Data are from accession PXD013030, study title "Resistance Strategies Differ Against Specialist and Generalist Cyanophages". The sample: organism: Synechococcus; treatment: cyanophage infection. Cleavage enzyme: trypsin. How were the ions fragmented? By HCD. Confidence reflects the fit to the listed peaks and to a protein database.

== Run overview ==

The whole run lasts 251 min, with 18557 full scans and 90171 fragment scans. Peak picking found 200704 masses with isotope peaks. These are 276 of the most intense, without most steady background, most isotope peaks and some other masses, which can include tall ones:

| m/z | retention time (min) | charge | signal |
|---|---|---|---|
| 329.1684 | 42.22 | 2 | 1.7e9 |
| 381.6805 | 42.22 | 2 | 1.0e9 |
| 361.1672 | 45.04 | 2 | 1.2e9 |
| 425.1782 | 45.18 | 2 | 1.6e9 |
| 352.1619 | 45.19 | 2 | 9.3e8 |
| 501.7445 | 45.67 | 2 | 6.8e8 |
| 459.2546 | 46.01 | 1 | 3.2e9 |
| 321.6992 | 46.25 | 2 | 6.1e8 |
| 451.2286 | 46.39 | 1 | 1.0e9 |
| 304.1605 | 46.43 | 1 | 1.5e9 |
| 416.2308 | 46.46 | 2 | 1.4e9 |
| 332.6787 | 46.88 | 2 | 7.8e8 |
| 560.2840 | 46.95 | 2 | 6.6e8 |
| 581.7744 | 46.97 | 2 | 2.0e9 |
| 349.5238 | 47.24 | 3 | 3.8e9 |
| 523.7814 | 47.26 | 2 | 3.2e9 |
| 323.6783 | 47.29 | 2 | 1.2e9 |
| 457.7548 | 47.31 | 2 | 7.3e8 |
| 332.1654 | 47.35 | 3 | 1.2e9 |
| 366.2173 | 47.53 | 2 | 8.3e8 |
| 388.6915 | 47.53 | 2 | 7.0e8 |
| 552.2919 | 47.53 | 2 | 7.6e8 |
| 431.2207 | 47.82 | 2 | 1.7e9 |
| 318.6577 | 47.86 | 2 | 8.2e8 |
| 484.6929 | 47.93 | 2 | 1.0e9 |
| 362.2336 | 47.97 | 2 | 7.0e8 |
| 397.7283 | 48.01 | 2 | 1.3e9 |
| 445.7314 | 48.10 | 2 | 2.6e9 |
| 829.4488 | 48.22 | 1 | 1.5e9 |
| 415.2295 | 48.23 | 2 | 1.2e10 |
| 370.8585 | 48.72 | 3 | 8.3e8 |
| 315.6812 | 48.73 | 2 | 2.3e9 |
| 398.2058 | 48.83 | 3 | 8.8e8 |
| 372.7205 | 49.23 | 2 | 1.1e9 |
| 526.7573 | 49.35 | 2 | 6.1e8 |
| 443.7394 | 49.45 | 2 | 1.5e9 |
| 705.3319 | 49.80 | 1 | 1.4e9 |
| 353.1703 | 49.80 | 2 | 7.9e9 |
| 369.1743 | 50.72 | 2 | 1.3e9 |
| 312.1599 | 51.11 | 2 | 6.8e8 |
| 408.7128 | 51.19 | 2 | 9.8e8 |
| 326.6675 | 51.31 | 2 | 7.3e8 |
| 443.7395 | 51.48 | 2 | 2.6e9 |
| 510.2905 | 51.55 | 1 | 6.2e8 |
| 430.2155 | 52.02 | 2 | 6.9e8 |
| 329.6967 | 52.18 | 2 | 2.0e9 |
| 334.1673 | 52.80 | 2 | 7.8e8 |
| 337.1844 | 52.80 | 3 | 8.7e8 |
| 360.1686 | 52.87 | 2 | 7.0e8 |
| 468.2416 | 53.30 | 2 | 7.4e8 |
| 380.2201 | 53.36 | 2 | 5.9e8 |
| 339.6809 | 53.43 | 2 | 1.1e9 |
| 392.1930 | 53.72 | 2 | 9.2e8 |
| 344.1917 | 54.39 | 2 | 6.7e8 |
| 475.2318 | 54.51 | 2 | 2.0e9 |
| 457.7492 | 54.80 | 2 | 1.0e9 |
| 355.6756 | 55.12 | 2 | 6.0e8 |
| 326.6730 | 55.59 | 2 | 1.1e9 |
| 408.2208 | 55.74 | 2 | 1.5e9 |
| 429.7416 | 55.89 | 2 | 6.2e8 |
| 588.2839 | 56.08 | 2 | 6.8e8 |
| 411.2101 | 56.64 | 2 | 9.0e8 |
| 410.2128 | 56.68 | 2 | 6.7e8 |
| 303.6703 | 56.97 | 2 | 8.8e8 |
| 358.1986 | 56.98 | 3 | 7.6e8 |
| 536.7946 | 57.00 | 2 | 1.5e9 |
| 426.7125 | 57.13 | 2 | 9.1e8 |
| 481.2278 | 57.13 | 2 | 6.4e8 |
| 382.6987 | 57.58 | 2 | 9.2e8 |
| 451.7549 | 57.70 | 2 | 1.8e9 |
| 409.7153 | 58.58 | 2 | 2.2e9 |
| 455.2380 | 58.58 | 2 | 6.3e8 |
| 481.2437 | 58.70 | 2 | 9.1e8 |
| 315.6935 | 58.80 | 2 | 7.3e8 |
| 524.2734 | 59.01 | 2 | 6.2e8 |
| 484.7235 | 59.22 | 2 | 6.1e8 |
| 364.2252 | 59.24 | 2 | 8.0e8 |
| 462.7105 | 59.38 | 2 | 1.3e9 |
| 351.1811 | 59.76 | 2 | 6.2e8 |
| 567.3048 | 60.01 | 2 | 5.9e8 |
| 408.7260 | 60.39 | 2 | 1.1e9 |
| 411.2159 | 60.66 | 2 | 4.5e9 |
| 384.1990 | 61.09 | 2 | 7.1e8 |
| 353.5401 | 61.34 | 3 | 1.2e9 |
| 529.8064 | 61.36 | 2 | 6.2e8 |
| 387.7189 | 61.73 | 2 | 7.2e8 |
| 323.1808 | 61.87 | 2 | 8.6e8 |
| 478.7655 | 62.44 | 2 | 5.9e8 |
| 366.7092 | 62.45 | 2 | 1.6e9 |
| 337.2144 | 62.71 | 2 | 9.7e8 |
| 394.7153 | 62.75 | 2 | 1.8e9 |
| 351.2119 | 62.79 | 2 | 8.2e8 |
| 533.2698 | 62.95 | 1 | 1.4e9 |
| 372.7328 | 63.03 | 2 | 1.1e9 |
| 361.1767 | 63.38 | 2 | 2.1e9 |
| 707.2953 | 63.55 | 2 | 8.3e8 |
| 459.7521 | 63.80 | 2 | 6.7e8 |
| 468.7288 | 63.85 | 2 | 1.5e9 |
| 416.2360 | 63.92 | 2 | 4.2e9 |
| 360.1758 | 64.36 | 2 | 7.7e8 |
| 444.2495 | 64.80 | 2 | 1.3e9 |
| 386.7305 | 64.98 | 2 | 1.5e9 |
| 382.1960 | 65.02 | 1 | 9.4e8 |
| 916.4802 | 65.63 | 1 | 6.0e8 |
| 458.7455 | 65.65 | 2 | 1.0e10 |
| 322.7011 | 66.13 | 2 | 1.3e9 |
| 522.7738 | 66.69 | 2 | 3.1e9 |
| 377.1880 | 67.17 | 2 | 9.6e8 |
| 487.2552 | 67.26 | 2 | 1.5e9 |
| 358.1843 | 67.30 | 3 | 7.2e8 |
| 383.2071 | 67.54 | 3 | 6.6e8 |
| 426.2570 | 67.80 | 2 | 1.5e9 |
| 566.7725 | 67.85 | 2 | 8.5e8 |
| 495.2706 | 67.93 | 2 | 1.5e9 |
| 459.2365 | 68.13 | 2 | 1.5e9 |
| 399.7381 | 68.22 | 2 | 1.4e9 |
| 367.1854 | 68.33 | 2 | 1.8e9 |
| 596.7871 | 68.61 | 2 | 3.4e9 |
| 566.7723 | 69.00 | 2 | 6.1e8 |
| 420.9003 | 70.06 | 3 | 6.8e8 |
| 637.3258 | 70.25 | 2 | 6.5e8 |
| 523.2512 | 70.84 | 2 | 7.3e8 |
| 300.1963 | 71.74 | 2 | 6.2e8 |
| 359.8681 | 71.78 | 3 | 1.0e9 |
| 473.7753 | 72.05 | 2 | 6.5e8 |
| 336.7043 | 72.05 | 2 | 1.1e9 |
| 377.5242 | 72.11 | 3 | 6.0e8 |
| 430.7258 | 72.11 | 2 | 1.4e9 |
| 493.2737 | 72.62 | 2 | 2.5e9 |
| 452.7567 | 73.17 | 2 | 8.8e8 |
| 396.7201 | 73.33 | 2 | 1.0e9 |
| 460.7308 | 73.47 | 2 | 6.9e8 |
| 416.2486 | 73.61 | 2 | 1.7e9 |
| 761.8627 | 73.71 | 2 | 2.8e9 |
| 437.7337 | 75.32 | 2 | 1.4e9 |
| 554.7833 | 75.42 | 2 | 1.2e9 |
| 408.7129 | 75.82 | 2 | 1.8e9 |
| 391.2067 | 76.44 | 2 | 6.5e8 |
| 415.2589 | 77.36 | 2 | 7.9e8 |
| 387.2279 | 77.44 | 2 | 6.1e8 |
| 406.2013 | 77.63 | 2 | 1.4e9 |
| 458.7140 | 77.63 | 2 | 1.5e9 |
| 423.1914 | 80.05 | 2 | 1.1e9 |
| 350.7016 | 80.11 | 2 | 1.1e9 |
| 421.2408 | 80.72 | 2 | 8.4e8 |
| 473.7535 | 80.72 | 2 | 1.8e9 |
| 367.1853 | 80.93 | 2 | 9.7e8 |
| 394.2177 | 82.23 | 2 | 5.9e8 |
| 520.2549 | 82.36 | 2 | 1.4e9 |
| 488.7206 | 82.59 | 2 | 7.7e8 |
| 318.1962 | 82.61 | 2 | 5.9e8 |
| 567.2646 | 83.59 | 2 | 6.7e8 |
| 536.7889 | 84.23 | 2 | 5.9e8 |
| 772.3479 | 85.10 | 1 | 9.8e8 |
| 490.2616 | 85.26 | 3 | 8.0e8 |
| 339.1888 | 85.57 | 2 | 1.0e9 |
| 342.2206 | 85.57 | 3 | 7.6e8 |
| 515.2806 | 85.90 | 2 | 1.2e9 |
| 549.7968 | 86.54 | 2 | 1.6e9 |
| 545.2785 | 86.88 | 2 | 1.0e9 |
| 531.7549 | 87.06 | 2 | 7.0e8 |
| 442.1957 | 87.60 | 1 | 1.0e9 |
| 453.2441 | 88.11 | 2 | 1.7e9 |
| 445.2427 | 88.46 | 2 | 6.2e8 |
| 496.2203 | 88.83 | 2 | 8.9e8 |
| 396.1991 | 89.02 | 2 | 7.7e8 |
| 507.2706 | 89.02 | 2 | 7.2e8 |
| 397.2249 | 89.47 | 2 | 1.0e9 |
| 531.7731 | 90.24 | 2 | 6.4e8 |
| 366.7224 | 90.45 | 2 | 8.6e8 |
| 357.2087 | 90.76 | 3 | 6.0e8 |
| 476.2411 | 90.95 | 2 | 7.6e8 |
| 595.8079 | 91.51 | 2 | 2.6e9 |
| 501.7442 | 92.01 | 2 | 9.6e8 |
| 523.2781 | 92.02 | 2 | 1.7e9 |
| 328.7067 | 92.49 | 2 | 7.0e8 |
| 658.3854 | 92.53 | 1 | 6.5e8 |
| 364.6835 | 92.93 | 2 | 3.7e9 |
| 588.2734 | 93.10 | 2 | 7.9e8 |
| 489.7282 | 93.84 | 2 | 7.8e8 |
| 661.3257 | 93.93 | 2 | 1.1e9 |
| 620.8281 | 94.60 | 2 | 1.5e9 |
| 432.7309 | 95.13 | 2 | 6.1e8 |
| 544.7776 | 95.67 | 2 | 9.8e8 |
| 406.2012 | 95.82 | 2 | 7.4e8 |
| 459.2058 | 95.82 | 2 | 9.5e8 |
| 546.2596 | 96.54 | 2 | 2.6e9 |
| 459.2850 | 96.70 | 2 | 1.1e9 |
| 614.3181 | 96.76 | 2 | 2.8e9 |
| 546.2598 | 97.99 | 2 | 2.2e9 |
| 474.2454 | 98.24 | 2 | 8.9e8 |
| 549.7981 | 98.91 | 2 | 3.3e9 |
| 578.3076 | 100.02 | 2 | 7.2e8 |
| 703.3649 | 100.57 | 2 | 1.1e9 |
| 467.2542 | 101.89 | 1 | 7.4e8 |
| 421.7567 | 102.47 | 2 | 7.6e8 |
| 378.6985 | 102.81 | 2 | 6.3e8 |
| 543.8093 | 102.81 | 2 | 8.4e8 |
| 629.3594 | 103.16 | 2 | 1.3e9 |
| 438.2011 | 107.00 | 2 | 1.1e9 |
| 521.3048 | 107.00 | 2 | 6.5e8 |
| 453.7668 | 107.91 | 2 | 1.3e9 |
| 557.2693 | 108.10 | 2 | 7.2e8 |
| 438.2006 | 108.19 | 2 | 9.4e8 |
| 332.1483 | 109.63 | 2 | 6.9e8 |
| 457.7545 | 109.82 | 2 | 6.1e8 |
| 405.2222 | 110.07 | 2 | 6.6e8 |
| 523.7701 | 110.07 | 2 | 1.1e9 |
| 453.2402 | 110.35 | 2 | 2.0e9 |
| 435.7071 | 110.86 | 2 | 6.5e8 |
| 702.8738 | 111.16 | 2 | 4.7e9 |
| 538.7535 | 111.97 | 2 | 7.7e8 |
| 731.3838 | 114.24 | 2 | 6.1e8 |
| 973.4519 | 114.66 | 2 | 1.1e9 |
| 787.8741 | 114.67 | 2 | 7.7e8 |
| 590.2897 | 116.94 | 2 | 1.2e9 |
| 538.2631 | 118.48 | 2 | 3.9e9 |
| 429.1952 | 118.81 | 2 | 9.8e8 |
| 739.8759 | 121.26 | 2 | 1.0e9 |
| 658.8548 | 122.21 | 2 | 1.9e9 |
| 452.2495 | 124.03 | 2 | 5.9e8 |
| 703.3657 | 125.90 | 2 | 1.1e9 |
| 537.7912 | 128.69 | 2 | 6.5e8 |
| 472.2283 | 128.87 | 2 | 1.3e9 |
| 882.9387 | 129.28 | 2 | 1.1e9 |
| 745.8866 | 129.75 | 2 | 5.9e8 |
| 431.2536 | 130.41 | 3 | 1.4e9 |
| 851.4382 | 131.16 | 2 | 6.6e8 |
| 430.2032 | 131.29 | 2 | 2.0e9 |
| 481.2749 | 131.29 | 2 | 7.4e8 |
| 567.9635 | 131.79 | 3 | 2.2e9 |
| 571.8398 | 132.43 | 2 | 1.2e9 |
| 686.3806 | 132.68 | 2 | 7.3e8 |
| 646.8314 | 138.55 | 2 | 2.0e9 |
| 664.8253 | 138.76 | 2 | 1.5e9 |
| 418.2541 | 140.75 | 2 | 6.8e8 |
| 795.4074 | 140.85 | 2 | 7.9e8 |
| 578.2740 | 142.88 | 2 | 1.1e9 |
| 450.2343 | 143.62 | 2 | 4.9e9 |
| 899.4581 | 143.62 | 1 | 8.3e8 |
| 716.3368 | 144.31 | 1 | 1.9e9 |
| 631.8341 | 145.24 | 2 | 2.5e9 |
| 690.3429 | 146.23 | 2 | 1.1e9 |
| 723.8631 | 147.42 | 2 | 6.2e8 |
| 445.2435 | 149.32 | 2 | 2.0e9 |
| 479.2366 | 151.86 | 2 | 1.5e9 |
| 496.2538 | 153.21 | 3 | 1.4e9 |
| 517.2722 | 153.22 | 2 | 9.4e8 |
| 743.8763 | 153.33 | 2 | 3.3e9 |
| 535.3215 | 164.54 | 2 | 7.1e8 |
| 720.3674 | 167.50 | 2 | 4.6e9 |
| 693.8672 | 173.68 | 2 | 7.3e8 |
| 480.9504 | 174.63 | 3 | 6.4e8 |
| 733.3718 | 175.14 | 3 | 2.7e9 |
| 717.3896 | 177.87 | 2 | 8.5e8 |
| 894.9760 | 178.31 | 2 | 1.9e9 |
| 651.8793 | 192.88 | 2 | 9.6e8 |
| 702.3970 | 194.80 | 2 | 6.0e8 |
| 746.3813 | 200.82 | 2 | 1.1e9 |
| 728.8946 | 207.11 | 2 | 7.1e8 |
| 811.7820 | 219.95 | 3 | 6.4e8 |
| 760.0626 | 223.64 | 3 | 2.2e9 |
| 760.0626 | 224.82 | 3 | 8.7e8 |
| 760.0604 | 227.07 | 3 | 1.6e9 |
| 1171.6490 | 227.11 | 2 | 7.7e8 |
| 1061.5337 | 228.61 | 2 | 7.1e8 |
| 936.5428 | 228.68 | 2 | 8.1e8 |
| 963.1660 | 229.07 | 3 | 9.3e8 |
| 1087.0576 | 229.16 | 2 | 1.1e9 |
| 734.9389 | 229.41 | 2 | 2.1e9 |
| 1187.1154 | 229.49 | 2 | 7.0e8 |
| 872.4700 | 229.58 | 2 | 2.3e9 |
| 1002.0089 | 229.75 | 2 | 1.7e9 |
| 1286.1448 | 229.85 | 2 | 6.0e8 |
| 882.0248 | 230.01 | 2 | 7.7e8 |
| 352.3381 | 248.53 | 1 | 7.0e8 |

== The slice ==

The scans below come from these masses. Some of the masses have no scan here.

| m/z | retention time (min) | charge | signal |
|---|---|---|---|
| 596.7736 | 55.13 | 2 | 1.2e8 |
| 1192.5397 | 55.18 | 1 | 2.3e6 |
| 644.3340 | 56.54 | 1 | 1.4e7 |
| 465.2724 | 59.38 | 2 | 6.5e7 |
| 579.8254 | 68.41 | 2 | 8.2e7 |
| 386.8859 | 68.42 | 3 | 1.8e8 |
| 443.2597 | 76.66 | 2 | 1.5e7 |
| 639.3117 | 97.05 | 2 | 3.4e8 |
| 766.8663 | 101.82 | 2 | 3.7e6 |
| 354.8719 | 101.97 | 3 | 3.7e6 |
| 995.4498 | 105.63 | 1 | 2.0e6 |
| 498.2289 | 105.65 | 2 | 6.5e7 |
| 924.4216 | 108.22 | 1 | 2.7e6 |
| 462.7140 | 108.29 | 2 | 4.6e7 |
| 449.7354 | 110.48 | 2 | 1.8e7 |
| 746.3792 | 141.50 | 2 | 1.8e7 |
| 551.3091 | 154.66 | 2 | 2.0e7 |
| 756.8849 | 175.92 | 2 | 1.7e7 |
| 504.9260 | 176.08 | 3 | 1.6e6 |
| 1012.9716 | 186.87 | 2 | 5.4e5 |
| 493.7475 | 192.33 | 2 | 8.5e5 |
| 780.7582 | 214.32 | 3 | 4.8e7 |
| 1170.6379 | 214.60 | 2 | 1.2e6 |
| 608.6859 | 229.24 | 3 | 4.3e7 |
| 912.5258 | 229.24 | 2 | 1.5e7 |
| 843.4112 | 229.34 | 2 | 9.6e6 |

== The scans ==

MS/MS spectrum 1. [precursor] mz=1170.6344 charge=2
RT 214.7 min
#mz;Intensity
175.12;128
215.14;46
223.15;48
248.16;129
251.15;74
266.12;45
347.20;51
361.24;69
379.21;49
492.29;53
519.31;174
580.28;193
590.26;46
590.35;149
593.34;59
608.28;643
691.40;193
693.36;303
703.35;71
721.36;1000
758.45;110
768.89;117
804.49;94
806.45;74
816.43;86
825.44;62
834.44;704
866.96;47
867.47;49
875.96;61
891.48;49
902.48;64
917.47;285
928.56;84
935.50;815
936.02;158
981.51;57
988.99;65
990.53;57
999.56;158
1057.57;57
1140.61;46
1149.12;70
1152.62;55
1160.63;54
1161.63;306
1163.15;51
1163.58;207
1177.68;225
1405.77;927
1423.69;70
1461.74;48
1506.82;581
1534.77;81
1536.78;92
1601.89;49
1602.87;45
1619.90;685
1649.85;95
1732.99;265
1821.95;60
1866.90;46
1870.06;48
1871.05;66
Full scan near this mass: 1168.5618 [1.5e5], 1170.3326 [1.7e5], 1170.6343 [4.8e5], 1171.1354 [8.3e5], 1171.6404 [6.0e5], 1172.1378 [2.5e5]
Assignment: no reliable match

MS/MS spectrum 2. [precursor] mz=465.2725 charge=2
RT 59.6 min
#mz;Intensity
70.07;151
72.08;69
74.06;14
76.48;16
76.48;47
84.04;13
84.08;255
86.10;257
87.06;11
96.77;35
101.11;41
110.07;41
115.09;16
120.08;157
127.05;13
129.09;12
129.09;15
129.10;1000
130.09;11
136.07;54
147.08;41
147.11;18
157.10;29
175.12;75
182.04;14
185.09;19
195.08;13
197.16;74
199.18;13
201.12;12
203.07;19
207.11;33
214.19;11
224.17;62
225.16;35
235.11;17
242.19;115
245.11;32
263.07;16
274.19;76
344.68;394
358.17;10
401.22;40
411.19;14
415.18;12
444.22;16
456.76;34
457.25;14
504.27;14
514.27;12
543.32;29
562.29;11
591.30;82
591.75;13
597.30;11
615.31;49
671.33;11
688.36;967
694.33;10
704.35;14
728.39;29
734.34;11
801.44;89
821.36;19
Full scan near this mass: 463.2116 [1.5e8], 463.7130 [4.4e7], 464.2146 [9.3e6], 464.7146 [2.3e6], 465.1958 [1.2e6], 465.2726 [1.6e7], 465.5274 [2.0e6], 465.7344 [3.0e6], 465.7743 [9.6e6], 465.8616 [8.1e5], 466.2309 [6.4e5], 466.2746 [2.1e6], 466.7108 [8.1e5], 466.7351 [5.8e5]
Assignment: KLPSTEVR
Chance of being right: 99%
Other contenders: none found
Labelled peaks: 70.07 [imm(P)], 72.08 [imm(V)], 74.06 [imm(T)], 84.04 [imm(E-H2O)], 84.08 [imm(K-NH3)], 86.10 [imm(L/I)], 101.11 [a(1)+], 157.10 [PS-CO internal], 175.12 [y(1)+], 185.09 [PS internal], 214.19 [a(2)+], 224.17 [b(2)-H2O+], 225.16 [b(2)-NH3+], 242.19 [b(2)+], 274.19 [y(2)+], 344.68 [y(6)++], 401.22 [y(7)++], 456.76 [p-NH3++], 504.27 [y(4)+], 591.30 [y(5)+], 671.33 [y(6)-NH3+], 688.36 [y(6)+], 801.44 [y(7)+]

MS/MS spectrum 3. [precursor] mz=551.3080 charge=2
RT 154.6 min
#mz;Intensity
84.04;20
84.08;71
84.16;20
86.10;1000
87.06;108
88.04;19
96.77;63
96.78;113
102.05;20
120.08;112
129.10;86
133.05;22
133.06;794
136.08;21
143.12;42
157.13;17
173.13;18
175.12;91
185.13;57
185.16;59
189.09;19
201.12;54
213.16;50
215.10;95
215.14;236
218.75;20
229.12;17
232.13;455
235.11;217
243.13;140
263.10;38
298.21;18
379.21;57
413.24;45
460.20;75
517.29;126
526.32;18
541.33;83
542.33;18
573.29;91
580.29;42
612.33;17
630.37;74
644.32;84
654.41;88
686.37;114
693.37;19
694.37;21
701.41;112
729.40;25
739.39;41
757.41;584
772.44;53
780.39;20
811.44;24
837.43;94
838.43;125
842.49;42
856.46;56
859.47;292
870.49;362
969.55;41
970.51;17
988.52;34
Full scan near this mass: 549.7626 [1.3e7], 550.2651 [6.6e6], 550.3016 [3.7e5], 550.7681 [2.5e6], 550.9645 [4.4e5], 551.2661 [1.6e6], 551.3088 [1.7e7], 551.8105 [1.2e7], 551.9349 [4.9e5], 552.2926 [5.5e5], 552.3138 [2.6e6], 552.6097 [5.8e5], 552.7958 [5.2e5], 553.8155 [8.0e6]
Assignment: LESAALGWVR
Chance of being right: 90%
Other contenders: none found
Labelled peaks: 84.04 [imm(E-H2O)], 86.10 [imm(L/I)], 102.05 [imm(E)], 175.12 [y(1)+], 215.14 [a(2)+], 243.13 [b(2)+], 517.29 [y(4)+], 630.37 [y(5)+], 701.41 [y(6)+], 772.44 [y(7)+], 859.47 [y(8)+], 970.51 [y(9)-H2O+], 988.52 [y(9)+]

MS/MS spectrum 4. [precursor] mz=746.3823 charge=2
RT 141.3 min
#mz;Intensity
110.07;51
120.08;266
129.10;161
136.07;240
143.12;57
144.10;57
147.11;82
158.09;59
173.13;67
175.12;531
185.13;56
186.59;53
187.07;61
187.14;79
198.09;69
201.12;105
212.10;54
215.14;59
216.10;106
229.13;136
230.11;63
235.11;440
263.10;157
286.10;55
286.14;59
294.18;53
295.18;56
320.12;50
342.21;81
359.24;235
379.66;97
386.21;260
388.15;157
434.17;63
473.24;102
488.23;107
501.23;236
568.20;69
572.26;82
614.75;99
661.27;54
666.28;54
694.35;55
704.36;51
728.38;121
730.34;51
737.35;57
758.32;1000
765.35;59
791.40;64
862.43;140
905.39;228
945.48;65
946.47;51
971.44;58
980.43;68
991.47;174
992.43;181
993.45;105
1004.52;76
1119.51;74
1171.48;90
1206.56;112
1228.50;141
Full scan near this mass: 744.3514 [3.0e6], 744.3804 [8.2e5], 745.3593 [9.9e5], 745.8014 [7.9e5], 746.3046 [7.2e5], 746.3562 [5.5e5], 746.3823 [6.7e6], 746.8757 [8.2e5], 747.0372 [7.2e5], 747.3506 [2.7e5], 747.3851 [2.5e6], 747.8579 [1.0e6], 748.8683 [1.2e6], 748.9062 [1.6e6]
Assignment: no reliable match

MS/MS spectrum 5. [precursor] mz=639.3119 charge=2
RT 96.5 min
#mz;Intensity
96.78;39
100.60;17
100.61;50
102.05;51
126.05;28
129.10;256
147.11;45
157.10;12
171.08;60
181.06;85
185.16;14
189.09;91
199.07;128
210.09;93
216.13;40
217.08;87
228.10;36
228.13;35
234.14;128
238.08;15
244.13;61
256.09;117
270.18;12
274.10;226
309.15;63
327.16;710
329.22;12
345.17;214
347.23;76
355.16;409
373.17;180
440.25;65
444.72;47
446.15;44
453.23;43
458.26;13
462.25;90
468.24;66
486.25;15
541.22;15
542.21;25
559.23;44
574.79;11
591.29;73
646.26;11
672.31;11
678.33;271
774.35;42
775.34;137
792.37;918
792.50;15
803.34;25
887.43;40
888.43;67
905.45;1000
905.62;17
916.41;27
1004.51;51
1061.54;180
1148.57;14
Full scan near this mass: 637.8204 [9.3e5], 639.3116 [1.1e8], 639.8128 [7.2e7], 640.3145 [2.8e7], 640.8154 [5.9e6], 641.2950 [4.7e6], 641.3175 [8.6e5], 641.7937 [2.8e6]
Assignment: no confident match

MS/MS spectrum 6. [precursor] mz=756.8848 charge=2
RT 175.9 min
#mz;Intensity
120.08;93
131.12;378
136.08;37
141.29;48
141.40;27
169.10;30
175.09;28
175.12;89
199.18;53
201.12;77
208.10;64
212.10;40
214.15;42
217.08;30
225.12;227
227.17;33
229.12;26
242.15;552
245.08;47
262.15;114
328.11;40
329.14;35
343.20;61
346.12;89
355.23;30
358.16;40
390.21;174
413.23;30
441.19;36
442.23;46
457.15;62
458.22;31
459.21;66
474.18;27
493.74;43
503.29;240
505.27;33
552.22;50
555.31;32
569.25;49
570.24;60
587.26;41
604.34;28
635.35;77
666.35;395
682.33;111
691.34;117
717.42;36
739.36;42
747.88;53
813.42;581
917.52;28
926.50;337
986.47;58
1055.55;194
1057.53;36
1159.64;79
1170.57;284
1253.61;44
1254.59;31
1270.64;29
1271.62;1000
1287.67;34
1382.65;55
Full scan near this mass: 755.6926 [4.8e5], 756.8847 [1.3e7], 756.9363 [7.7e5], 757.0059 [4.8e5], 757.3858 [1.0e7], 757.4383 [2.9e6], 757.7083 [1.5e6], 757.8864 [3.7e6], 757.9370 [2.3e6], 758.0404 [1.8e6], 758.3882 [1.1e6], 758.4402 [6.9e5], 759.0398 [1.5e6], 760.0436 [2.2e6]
Assignment: ISED[+14.0157]QLFYLQSR
Chance of being right: 55%
Other contenders: ISE[+14.0157]DQLFYLQSR - 35%
These differ only in where the modification sits.
Labelled peaks (first sequence): 120.08 [imm(F)], 136.08 [imm(Y)], 175.12 [y(1)+], 201.12 [b(2)+], 262.15 [y(2)+], 328.11 [SED[+14.0157]-H2O internal], 346.12 [SED[+14.0157] internal], 390.21 [y(3)+], 441.19 [b(4)-H2O+], 459.21 [b(4)+], 474.18 [SED[+14.0157]Q internal], 503.29 [y(4)+], 569.25 [b(5)-H2O+], 570.24 [b(5)-NH3+], 587.26 [b(5)+], 666.35 [y(5)+], 682.33 [b(6)-H2O+], 691.34 [y(11)-H2O++], 747.88 [p-H2O++], 813.42 [y(6)+], 926.50 [y(7)+], 1382.65 [y(11)-NH3+]

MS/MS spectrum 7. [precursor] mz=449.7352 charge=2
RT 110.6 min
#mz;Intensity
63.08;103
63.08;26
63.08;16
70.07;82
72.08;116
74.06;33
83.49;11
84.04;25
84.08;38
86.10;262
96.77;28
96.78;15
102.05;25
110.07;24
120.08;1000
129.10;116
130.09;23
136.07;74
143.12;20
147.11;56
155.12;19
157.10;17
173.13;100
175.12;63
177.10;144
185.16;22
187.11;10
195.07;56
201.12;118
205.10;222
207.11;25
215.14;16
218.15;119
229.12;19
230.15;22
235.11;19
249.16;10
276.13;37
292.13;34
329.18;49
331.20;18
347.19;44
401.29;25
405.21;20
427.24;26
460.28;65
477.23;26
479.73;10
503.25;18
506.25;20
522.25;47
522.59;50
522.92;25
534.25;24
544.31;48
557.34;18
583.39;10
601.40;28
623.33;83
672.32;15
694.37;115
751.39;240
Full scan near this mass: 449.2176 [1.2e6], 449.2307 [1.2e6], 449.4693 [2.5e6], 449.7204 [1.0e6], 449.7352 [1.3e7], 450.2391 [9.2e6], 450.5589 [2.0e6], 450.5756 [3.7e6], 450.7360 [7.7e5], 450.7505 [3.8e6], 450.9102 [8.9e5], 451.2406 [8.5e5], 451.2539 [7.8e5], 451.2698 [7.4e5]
Assignment: FGAYLEAK
Chance of being right: 99%
Other contenders: none found
Labelled peaks: 84.04 [imm(E-H2O)], 84.08 [imm(K-NH3)], 86.10 [imm(L/I)], 102.05 [imm(E)], 120.08 [imm(F)], 129.10 [y(1)-H2O+], 130.09 [y(1)-NH3+], 136.07 [imm(Y)], 147.11 [y(1)+], 177.10 [a(2)+], 201.12 [y(2)-NH3+], 205.10 [b(2)+], 207.11 [AY-CO internal], 218.15 [y(2)+], 235.11 [AY internal], 276.13 [b(3)+], 292.13 [GAY internal], 329.18 [y(3)-H2O+], 347.19 [y(3)+], 405.21 [GAYL internal], 460.28 [y(4)+], 477.23 [AYLE internal], 623.33 [y(5)+], 694.37 [y(6)+], 751.39 [y(7)+]

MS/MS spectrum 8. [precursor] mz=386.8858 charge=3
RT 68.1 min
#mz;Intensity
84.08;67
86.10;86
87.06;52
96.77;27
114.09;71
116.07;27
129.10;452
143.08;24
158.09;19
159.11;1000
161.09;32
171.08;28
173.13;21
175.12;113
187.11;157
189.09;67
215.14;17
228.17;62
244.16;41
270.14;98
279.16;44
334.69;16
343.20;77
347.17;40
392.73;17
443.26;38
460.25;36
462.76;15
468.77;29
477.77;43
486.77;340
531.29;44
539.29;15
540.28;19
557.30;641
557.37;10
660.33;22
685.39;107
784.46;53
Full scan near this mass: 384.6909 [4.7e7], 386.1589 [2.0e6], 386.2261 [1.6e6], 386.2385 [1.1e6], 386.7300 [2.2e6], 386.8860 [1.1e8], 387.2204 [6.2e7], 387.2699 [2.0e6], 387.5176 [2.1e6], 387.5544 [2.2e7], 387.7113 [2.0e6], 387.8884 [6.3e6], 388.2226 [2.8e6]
Assignment: SVSTVKPLGDR
Chance of being right: 99%
Other contenders: none found
Labelled peaks: 84.08 [imm(K-NH3)], 86.10 [imm(L/I)], 158.09 [y(1)-NH3+], 159.11 [a(2)+], 161.09 [ST-CO internal], 171.08 [ST-H2O internal], 175.12 [y(1)+], 187.11 [b(2)+], 189.09 [ST internal], 228.17 [VK internal], 279.16 [y(5)++], 334.69 [y(6)-NH3++], 343.20 [y(6)++], 347.17 [y(3)+], 392.73 [y(7)++], 443.26 [y(8)++], 460.25 [y(4)+], 477.77 [y(9)-H2O++], 486.77 [y(9)++], 539.29 [y(5)-H2O+], 540.28 [y(5)-NH3+], 557.30 [y(5)+], 685.39 [y(6)+], 784.46 [y(7)+]

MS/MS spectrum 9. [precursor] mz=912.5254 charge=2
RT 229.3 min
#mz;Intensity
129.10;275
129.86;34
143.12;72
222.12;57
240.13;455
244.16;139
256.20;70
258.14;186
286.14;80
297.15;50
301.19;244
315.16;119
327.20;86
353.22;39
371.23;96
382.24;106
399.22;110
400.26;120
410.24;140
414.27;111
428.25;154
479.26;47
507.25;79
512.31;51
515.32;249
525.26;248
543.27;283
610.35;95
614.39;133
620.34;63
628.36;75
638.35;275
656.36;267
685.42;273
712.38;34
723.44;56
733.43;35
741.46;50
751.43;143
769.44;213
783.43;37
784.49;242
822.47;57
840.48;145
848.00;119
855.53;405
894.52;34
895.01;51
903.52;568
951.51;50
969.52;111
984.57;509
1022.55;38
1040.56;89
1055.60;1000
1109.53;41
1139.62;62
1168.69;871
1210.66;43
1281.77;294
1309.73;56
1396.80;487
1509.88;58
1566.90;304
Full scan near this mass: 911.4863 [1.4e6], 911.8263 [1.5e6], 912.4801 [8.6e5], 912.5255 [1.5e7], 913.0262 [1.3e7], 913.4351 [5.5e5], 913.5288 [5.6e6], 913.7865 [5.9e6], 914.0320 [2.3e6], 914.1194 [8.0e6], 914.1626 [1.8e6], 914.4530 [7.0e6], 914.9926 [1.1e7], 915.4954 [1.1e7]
Assignment: EKGIDILAEAVAVTLGPK
Chance of being right: 99%
Other contenders: none found
Labelled peaks: 129.10 [y(1)-H2O+], 240.13 [b(2)-H2O+], 244.16 [y(2)+], 258.14 [b(2)+], 286.14 [GID internal], 297.15 [b(3)-H2O+], 301.19 [y(3)+], 315.16 [b(3)+], 371.23 [VAVT internal], 399.22 [GIDI internal], 400.26 [a(4)+], 410.24 [b(4)-H2O+], 414.27 [y(4)+], 428.25 [b(4)+], 515.32 [y(5)+], 525.26 [b(5)-H2O+], 543.27 [b(5)+], 614.39 [y(6)+], 628.36 [a(6)+], 638.35 [b(6)-H2O+], 656.36 [b(6)+], 685.42 [y(7)+], 751.43 [b(7)-H2O+], 769.44 [b(7)+], 784.49 [y(8)+], 822.47 [b(8)-H2O+], 840.48 [b(8)+], 848.00 [y(17)++], 855.53 [y(9)+], 903.52 [p-H2O++], 951.51 [b(9)-H2O+], 969.52 [b(9)+], 984.57 [y(10)+], 1022.55 [b(10)-H2O+], 1040.56 [b(10)+], 1055.60 [y(11)+], 1139.62 [b(11)+], 1168.69 [y(12)+], 1210.66 [b(12)+], 1281.77 [y(13)+], 1309.73 [b(13)+], 1396.80 [y(14)+], 1509.88 [y(15)+], 1566.90 [y(16)+]

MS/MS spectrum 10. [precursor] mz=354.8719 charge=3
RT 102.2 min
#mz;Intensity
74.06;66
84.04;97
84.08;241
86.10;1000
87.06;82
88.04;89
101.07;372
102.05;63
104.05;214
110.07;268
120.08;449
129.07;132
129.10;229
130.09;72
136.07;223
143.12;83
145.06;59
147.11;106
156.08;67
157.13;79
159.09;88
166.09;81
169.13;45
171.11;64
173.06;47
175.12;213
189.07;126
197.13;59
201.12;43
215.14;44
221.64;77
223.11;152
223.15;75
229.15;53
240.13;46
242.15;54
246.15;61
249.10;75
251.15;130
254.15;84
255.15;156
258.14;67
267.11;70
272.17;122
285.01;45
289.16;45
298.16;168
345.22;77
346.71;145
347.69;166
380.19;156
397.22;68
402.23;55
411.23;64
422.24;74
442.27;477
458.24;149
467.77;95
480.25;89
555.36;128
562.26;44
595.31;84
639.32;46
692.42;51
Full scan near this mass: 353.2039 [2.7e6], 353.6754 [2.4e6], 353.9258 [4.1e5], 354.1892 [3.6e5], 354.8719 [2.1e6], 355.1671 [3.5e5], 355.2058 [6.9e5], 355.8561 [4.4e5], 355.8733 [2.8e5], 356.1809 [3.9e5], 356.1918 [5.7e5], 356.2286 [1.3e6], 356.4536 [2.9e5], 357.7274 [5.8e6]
Assignment: GALEHLPVAR
Chance of being right: 99%
Other contenders: none found
Labelled peaks: 84.04 [imm(E-H2O)], 86.10 [imm(L/I)], 101.07 [a(2)+], 102.05 [imm(E)], 110.07 [imm(H)], 129.07 [b(2)+], 175.12 [y(1)+], 221.64 [y(4)++], 242.15 [b(3)+], 246.15 [y(2)+], 345.22 [y(3)+], 346.71 [y(6)++], 380.19 [LEH internal], 402.23 [y(7)-H2O++], 411.23 [y(7)++], 442.27 [y(4)+], 467.77 [y(8)++], 555.36 [y(5)+], 692.42 [y(6)+]

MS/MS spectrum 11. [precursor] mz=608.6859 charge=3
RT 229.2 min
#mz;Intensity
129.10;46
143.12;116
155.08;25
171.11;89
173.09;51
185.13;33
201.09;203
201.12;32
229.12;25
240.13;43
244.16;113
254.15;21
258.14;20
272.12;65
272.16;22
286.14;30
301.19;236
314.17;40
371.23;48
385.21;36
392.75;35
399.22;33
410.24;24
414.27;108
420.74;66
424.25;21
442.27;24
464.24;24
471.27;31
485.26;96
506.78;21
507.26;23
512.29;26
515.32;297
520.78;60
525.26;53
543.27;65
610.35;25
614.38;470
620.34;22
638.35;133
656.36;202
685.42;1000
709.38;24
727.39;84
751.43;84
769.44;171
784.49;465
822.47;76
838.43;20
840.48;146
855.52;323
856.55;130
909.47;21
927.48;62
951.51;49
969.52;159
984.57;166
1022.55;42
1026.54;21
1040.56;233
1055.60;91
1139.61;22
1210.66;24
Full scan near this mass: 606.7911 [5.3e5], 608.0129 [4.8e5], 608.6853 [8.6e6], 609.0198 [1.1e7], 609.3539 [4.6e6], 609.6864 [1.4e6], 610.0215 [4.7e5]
The same neutral mass as scan 9, in a different charge state and at about the same time. Recurring here: scan 9's y(4)+, y(5)+, y(6)+, y(7)+, y(8)+, y(9)+, y(10)+ and y(11)+.
Assignment: EKGIDILAEAVAVTLGPK
Chance of being right: 99%
Other contenders: none found
Labelled peaks: 129.10 [y(1)-H2O+], 143.12 [GI-CO internal], 155.08 [GP internal], 171.11 [GI internal], 173.09 [AE-CO internal], 185.13 [LA internal], 201.09 [AE internal], 201.12 [VT internal], 229.12 [ID internal], 240.13 [b(2)-H2O+], 244.16 [y(2)+], 254.15 [AVT-H2O internal], 258.14 [b(2)+], 272.12 [AEA internal], 272.16 [AVT internal], 286.14 [GID internal], 301.19 [y(3)+], 314.17 [LAE internal], 371.23 [VAVT internal], 392.75 [y(8)++], 399.22 [GIDI internal], 410.24 [b(4)-H2O+], 414.27 [y(4)+], 420.74 [b(8)++], 485.26 [b(9)++], 515.32 [y(5)+], 520.78 [b(10)++], 525.26 [b(5)-H2O+], 543.27 [b(5)+], 614.38 [y(6)+], 638.35 [b(6)-H2O+], 656.36 [b(6)+], 685.42 [y(7)+], 751.43 [b(7)-H2O+], 769.44 [b(7)+], 784.49 [y(8)+], 822.47 [b(8)-H2O+], 840.48 [b(8)+], 855.52 [y(9)+], 951.51 [b(9)-H2O+], 969.52 [b(9)+], 984.57 [y(10)+], 1022.55 [b(10)-H2O+], 1040.56 [b(10)+], 1055.60 [y(11)+], 1210.66 [b(12)+]

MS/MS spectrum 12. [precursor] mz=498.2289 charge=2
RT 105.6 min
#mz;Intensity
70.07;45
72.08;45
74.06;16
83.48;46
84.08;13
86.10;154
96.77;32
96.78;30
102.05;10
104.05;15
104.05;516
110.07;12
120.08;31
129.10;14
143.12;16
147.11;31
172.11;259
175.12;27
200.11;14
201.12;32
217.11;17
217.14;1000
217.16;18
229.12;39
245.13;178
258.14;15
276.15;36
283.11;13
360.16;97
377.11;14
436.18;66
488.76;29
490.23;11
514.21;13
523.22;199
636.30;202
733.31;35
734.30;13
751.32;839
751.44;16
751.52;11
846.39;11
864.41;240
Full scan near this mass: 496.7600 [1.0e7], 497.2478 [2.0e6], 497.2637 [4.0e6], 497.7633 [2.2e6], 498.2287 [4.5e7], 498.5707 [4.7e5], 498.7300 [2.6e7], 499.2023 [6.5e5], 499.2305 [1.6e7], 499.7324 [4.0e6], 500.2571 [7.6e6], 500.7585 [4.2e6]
Assignment: MLDLSC[+57.0215]EK
Chance of being right: 99%
Other contenders: none found
Labelled peaks: 84.08 [imm(K-NH3)], 86.10 [imm(L/I)], 102.05 [imm(E)], 104.05 [imm(M)], 129.10 [y(1)-H2O+], 147.11 [y(1)+], 201.12 [LS internal], 217.14 [a(2)+], 229.12 [LD internal], 245.13 [b(2)+], 258.14 [y(2)-H2O+], 276.15 [y(2)+], 360.16 [b(3)+], 377.11 [SC[+57.0215]E internal], 436.18 [y(3)+], 523.22 [y(4)+], 636.30 [y(5)+], 733.31 [y(6)-H2O+], 734.30 [y(6)-NH3+], 751.32 [y(6)+], 846.39 [y(7)-H2O+], 864.41 [y(7)+]

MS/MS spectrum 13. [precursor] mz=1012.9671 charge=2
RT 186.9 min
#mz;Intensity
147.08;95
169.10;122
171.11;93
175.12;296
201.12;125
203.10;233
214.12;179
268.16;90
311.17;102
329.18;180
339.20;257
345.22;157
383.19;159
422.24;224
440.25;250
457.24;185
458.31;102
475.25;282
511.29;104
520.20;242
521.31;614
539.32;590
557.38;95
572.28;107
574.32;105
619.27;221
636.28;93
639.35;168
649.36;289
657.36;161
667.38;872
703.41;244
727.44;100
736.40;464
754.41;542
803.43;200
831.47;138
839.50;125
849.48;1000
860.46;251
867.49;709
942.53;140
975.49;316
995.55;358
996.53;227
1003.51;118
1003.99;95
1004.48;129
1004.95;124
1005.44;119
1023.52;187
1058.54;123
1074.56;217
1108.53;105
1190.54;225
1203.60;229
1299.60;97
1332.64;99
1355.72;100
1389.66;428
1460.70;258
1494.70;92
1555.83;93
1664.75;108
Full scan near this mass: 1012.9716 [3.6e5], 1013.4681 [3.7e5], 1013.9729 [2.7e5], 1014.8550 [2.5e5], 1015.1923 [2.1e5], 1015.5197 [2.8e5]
Assignment: AAAFGM[+15.9949]AGEEVDGMDVLAVR
Chance of being right: 99%
Other contenders: none found
Labelled peaks: 175.12 [y(1)+], 214.12 [b(3)+], 345.22 [y(3)+], 458.31 [y(4)+], 557.38 [y(5)+], 572.28 [b(7)-CH4SO+], 636.28 [b(7)+], 860.46 [y(8)+], 975.49 [y(9)+], 1074.56 [y(10)+], 1203.60 [y(11)+], 1332.64 [y(12)+], 1389.66 [y(13)+], 1460.70 [y(14)+], 1664.75 [y(16)+]

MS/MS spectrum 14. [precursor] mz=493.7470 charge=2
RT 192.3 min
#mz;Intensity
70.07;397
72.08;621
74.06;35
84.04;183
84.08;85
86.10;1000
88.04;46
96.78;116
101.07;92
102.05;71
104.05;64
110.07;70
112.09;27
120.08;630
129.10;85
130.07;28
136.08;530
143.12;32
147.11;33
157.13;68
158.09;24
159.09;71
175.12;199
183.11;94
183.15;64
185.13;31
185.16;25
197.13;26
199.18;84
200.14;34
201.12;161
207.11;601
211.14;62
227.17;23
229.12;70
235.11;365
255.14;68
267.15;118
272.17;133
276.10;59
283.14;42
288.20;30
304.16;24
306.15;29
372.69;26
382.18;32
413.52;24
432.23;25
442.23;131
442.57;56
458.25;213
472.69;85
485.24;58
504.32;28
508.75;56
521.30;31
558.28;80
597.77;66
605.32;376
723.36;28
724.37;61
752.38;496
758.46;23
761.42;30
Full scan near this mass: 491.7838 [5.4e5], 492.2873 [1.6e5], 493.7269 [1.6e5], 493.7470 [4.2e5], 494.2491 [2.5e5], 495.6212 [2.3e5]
Assignment: AYFFWPR
Chance of being right: 98%
Other contenders: none found
Labelled peaks: 70.07 [imm(P)], 112.09 [imm(R-NH3)], 120.08 [imm(F)], 136.08 [imm(Y)], 158.09 [y(1)-NH3+], 159.09 [imm(W)], 175.12 [y(1)+], 207.11 [a(2)+], 235.11 [b(2)+], 255.14 [y(2)-NH3+], 272.17 [y(2)+], 382.18 [b(3)+], 458.25 [y(3)+], 605.32 [y(4)+], 752.38 [y(5)+]

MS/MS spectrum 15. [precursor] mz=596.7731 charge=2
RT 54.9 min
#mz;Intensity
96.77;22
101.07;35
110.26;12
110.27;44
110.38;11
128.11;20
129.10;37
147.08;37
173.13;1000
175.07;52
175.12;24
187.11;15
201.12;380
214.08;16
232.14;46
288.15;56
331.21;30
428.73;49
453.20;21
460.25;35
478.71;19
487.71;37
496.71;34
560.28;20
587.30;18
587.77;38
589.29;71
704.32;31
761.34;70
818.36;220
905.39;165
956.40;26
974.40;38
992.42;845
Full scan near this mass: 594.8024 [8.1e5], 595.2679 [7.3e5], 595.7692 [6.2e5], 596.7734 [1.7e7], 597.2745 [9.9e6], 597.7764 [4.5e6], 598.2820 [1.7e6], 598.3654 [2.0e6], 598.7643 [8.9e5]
Assignment: TVSSGGDEEVGR
Chance of being right: 99%
Other contenders: none found
Labelled peaks: 147.08 [SS-CO internal], 173.13 [a(2)+], 175.07 [SS internal], 175.12 [y(1)+], 187.11 [VS internal], 201.12 [b(2)+], 232.14 [y(2)+], 288.15 [b(3)+], 331.21 [y(3)+], 453.20 [y(9)++], 460.25 [y(4)+], 487.71 [y(10)-H2O++], 496.71 [y(10)++], 587.77 [p-H2O++], 589.29 [y(5)+], 704.32 [y(6)+], 761.34 [y(7)+], 818.36 [y(8)+], 905.39 [y(9)+], 974.40 [y(10)-H2O+], 992.42 [y(10)+]

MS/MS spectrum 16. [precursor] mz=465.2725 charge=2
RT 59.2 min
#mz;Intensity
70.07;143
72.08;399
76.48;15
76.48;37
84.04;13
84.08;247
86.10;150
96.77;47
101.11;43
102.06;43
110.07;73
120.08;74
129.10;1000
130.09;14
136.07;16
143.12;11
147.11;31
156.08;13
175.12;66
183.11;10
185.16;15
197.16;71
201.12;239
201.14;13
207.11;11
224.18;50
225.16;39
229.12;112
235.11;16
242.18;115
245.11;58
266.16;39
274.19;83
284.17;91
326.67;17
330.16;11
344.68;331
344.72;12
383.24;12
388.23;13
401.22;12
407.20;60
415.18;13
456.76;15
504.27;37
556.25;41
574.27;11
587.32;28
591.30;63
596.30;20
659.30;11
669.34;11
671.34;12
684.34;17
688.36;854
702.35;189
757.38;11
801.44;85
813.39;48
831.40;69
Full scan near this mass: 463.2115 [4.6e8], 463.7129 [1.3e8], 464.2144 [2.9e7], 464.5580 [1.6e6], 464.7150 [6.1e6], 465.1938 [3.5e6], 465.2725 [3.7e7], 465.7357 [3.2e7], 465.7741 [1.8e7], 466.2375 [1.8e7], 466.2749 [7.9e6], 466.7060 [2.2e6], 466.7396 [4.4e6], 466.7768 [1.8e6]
Same precursor as scan 2 and at about the same time. The peaks in common include scan 2's y(1)+, y(2)+, y(4)+, y(5)+, y(6)+, y(6)++, y(7)+ and y(7)++.
Assignment: KLPSTEVR
Chance of being right: 99%
Other contenders: none found
Labelled peaks: 70.07 [imm(P)], 72.08 [imm(V)], 84.04 [imm(E-H2O)], 84.08 [imm(K-NH3)], 86.10 [imm(L/I)], 101.11 [a(1)+], 102.06 [imm(E)], 175.12 [y(1)+], 201.12 [EV-CO internal], 224.18 [b(2)-H2O+], 225.16 [b(2)-NH3+], 229.12 [EV internal], 242.18 [b(2)+], 274.19 [y(2)+], 330.16 [TEV internal], 344.68 [y(6)++], 401.22 [y(7)++], 415.18 [PSTE internal], 456.76 [p-NH3++], 504.27 [y(4)+], 591.30 [y(5)+], 688.36 [y(6)+], 801.44 [y(7)+]

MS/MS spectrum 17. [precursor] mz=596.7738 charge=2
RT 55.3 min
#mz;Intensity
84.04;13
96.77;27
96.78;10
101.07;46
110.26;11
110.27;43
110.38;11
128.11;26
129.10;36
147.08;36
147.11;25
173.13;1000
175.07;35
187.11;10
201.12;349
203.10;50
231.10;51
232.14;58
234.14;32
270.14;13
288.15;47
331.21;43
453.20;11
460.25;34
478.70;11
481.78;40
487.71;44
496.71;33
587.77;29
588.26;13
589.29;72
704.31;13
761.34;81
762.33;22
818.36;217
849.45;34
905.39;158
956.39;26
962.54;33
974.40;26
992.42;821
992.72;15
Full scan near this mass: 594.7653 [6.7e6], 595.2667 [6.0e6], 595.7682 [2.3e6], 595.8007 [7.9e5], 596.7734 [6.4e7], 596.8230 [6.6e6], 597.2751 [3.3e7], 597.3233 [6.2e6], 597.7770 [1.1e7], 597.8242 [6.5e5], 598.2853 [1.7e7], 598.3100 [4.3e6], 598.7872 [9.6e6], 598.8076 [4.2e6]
The same precursor as scan 15 and at about the same time. The peaks in common include that scan's y(5)+, y(6)+, y(7)+, y(8)+, y(9)+, y(9)++, y(10)+ and y(10)++.
Assignment: TVSSGGDEEVGR
Chance of being right: 99%
Other contenders: none found
Labelled peaks: 84.04 [imm(E-H2O)], 147.08 [SS-CO internal], 173.13 [a(2)+], 175.07 [SS internal], 187.11 [VS internal], 201.12 [b(2)+], 232.14 [y(2)+], 270.14 [b(3)-H2O+], 288.15 [b(3)+], 331.21 [y(3)+], 453.20 [y(9)++], 460.25 [y(4)+], 487.71 [y(10)-H2O++], 496.71 [y(10)++], 587.77 [p-H2O++], 588.26 [p-NH3++], 589.29 [y(5)+], 704.31 [y(6)+], 761.34 [y(7)+], 818.36 [y(8)+], 905.39 [y(9)+], 992.42 [y(10)+]

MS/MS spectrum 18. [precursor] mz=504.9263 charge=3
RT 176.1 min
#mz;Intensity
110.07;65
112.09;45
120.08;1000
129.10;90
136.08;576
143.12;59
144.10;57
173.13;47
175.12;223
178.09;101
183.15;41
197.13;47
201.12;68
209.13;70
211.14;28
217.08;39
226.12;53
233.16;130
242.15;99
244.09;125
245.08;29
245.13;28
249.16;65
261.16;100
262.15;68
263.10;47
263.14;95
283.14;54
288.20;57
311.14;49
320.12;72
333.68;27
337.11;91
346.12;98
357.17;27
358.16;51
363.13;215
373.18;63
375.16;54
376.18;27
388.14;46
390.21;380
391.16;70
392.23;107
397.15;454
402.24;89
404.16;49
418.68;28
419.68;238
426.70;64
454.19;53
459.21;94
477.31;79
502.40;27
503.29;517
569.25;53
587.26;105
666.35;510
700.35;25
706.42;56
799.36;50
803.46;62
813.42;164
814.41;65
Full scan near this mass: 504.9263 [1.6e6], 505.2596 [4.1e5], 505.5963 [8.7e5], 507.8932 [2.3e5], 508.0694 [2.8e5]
Assignment: ISED[+14.0157]QLFYLQSR
Chance of being right: 55%
Other contenders: ISE[+14.0157]DQLFYLQSR - 35%
These differ only in where the modification sits.
Labelled peaks (first sequence): 112.09 [imm(R-NH3)], 120.08 [imm(F)], 136.08 [imm(Y)], 173.13 [a(2)+], 175.12 [y(1)+], 201.12 [b(2)+], 217.08 [SE internal], 233.16 [LF-CO internal], 242.15 [QL internal], 245.13 [y(2)-NH3+], 261.16 [LF internal], 262.15 [y(2)+], 283.14 [FY-CO internal], 311.14 [FY internal], 333.68 [y(5)++], 346.12 [SED[+14.0157] internal], 373.18 [y(3)-NH3+], 390.21 [y(3)+], 459.21 [b(4)+], 503.29 [y(4)+], 569.25 [b(5)-H2O+], 587.26 [b(5)+], 666.35 [y(5)+], 700.35 [b(6)+], 813.42 [y(6)+]

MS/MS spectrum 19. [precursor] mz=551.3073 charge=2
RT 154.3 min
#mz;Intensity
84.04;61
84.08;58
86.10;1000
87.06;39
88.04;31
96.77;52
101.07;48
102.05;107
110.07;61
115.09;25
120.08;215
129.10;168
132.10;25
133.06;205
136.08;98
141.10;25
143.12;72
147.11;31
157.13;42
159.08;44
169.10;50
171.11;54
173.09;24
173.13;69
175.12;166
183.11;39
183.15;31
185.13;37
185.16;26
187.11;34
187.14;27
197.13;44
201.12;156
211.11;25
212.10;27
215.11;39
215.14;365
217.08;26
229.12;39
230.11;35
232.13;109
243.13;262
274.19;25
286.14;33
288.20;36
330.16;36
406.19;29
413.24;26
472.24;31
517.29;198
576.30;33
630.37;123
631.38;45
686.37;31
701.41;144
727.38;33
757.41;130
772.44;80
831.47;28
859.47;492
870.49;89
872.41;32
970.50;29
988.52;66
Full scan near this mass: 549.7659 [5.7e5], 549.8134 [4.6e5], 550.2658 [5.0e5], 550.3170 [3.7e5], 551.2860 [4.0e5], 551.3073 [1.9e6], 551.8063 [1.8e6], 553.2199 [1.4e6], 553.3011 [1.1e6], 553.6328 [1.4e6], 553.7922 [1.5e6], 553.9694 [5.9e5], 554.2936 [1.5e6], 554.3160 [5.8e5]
Same precursor as scan 3 and at about the same time. Recurring here: scan 3's b(2)+, y(1)+, y(4)+, y(5)+, y(6)+, y(7)+, y(8)+ and y(9)+.
Assignment: LESAALGWVR
Chance of being right: 99%
Other contenders: none found
Labelled peaks: 84.04 [imm(E-H2O)], 86.10 [imm(L/I)], 102.05 [imm(E)], 143.12 [LG-CO internal], 157.13 [AL-CO internal], 159.08 [SA internal], 171.11 [LG internal], 175.12 [y(1)+], 185.13 [AL internal], 212.10 [SAA-H2O internal], 215.14 [a(2)+], 217.08 [ES internal], 230.11 [SAA internal], 243.13 [b(2)+], 274.19 [y(2)+], 330.16 [b(3)+], 472.24 [b(5)+], 517.29 [y(4)+], 630.37 [y(5)+], 701.41 [y(6)+], 772.44 [y(7)+], 859.47 [y(8)+], 970.50 [y(9)-H2O+], 988.52 [y(9)+]

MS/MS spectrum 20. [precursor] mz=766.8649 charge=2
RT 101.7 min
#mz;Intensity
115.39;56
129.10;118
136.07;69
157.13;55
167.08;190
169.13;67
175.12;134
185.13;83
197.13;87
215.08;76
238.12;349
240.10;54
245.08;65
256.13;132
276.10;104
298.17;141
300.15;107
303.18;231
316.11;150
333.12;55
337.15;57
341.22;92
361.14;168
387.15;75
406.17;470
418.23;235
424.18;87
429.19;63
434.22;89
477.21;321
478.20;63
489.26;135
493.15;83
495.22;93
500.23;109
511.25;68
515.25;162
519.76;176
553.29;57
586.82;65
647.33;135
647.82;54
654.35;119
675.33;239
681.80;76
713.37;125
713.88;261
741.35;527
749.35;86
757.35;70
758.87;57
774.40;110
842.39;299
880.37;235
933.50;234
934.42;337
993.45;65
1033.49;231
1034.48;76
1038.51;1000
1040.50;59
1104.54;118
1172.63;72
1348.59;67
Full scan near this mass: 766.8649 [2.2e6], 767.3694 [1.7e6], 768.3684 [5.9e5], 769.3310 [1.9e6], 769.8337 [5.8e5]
Assignment: LADEAVC[+57.0215]VGEAPSSK
Chance of being right: 99%
Other contenders: none found
Labelled peaks: 129.10 [y(1)-H2O+], 157.13 [a(2)+], 185.13 [b(2)+], 300.15 [b(3)+], 418.23 [y(4)+], 429.19 [b(4)+], 489.26 [y(5)+], 500.23 [b(5)+], 675.33 [y(7)+], 774.40 [y(8)+], 934.42 [y(9)+], 1033.49 [y(10)+], 1104.54 [y(11)+], 1348.59 [y(13)+]

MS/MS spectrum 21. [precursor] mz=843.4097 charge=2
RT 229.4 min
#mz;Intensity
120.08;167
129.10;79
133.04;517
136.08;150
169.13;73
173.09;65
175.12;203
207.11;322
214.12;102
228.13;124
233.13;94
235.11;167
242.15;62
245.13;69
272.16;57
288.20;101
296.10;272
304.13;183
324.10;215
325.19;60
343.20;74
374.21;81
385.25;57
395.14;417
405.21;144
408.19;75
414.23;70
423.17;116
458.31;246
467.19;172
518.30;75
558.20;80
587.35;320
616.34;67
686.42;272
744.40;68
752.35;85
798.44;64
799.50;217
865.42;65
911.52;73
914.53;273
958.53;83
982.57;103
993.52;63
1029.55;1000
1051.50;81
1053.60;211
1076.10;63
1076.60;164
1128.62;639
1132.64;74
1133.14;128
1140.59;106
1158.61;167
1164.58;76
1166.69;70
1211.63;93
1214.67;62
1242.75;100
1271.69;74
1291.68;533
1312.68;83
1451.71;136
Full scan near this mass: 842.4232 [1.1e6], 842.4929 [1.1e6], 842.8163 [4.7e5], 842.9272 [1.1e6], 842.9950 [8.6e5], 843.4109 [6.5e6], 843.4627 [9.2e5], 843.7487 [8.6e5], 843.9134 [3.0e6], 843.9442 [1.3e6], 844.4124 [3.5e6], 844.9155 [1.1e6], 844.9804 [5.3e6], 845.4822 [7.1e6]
Assignment: SFC[+57.0215]YVDDLVDALIR
Chance of being right: 99%
Other contenders: none found
Labelled peaks: 120.08 [imm(F)], 133.04 [imm(C(cam))], 136.08 [imm(Y)], 175.12 [y(1)+], 207.11 [a(2)+], 235.11 [b(2)+], 288.20 [y(2)+], 296.10 [C[+57.0215]Y-CO internal], 324.10 [C[+57.0215]Y internal], 395.14 [b(3)+], 423.17 [C[+57.0215]YV internal], 558.20 [b(4)+], 587.35 [y(5)+], 686.42 [y(6)+], 799.50 [y(7)+], 914.53 [y(8)+], 1029.55 [y(9)+], 1128.62 [y(10)+], 1291.68 [y(11)+], 1451.71 [y(12)+]

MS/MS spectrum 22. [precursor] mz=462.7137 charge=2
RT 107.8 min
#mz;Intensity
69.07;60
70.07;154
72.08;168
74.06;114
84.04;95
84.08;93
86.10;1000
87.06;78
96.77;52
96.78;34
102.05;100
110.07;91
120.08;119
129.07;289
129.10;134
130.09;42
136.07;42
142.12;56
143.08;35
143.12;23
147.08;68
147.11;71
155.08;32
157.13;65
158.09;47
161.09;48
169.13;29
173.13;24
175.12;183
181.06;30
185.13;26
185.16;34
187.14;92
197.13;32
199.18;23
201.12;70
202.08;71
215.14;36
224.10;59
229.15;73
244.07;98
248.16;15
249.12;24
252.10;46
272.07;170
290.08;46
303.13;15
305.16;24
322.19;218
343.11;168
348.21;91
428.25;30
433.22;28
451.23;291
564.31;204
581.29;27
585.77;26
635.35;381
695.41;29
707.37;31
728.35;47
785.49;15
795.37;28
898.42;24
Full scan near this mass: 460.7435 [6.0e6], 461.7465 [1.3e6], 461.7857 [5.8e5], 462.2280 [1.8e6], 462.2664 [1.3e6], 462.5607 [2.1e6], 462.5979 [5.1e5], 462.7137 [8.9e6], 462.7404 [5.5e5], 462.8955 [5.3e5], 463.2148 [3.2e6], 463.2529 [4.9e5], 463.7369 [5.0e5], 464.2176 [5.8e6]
Assignment: EC[+57.0215]AIEFR
Chance of being right: 99%
Other contenders: none found
Labelled peaks: 84.04 [imm(E-H2O)], 86.10 [imm(L/I)], 102.05 [a(1)+], 120.08 [imm(F)], 157.13 [AI-CO internal], 158.09 [y(1)-NH3+], 175.12 [y(1)+], 185.13 [AI internal], 272.07 [b(2)-H2O+], 290.08 [b(2)+], 305.16 [y(2)-NH3+], 322.19 [y(2)+], 343.11 [b(3)-H2O+], 433.22 [y(3)-H2O+], 451.23 [y(3)+], 564.31 [y(4)+], 635.35 [y(5)+]

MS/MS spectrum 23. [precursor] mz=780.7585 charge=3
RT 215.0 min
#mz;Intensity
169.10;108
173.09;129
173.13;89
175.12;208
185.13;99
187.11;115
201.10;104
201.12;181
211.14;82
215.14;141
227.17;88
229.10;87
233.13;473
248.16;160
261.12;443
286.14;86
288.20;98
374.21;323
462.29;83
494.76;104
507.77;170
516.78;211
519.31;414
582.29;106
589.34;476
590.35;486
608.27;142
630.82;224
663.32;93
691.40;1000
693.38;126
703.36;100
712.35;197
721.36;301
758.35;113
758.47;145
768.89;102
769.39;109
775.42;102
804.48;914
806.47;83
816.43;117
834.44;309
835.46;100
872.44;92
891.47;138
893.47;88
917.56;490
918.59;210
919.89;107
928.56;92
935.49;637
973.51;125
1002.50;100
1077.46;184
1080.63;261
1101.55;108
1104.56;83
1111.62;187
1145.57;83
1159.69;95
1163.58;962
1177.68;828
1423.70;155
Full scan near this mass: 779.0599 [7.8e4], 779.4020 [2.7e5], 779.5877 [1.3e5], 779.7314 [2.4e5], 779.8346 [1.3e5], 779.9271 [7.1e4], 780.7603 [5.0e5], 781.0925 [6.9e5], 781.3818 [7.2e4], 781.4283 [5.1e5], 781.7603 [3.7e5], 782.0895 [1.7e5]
Assignment: none found

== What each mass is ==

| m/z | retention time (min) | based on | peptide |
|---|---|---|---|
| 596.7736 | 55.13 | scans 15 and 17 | TVSSGGDEEVGR |
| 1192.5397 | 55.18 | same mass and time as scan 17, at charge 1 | TVSSGGDEEVGR |
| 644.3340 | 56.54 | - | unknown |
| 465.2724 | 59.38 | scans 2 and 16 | KLPSTEVR |
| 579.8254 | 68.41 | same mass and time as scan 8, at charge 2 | SVSTVKPLGDR |
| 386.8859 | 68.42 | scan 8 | SVSTVKPLGDR |
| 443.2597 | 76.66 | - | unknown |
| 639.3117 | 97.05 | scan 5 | unknown |
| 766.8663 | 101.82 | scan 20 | LADEAVC[+57.0215]VGEAPSSK |
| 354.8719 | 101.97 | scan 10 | GALEHLPVAR |
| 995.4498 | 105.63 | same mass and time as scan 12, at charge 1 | MLDLSC[+57.0215]EK |
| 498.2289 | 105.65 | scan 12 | MLDLSC[+57.0215]EK |
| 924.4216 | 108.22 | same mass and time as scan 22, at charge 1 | EC[+57.0215]AIEFR |
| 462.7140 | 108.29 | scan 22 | EC[+57.0215]AIEFR |
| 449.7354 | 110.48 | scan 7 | FGAYLEAK |
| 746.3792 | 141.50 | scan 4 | unknown |
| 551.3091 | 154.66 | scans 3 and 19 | LESAALGWVR |
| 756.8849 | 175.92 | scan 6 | ISED[+14.0157]QLFYLQSR (site uncertain) |
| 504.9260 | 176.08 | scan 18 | ISED[+14.0157]QLFYLQSR (site uncertain) |
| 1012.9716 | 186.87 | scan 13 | AAAFGM[+15.9949]AGEEVDGMDVLAVR |
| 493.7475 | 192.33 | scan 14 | AYFFWPR |
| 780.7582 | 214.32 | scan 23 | unknown |
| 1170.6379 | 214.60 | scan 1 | unknown |
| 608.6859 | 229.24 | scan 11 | EKGIDILAEAVAVTLGPK |
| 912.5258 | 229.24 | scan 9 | EKGIDILAEAVAVTLGPK |
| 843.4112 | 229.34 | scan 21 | SFC[+57.0215]YVDDLVDALIR |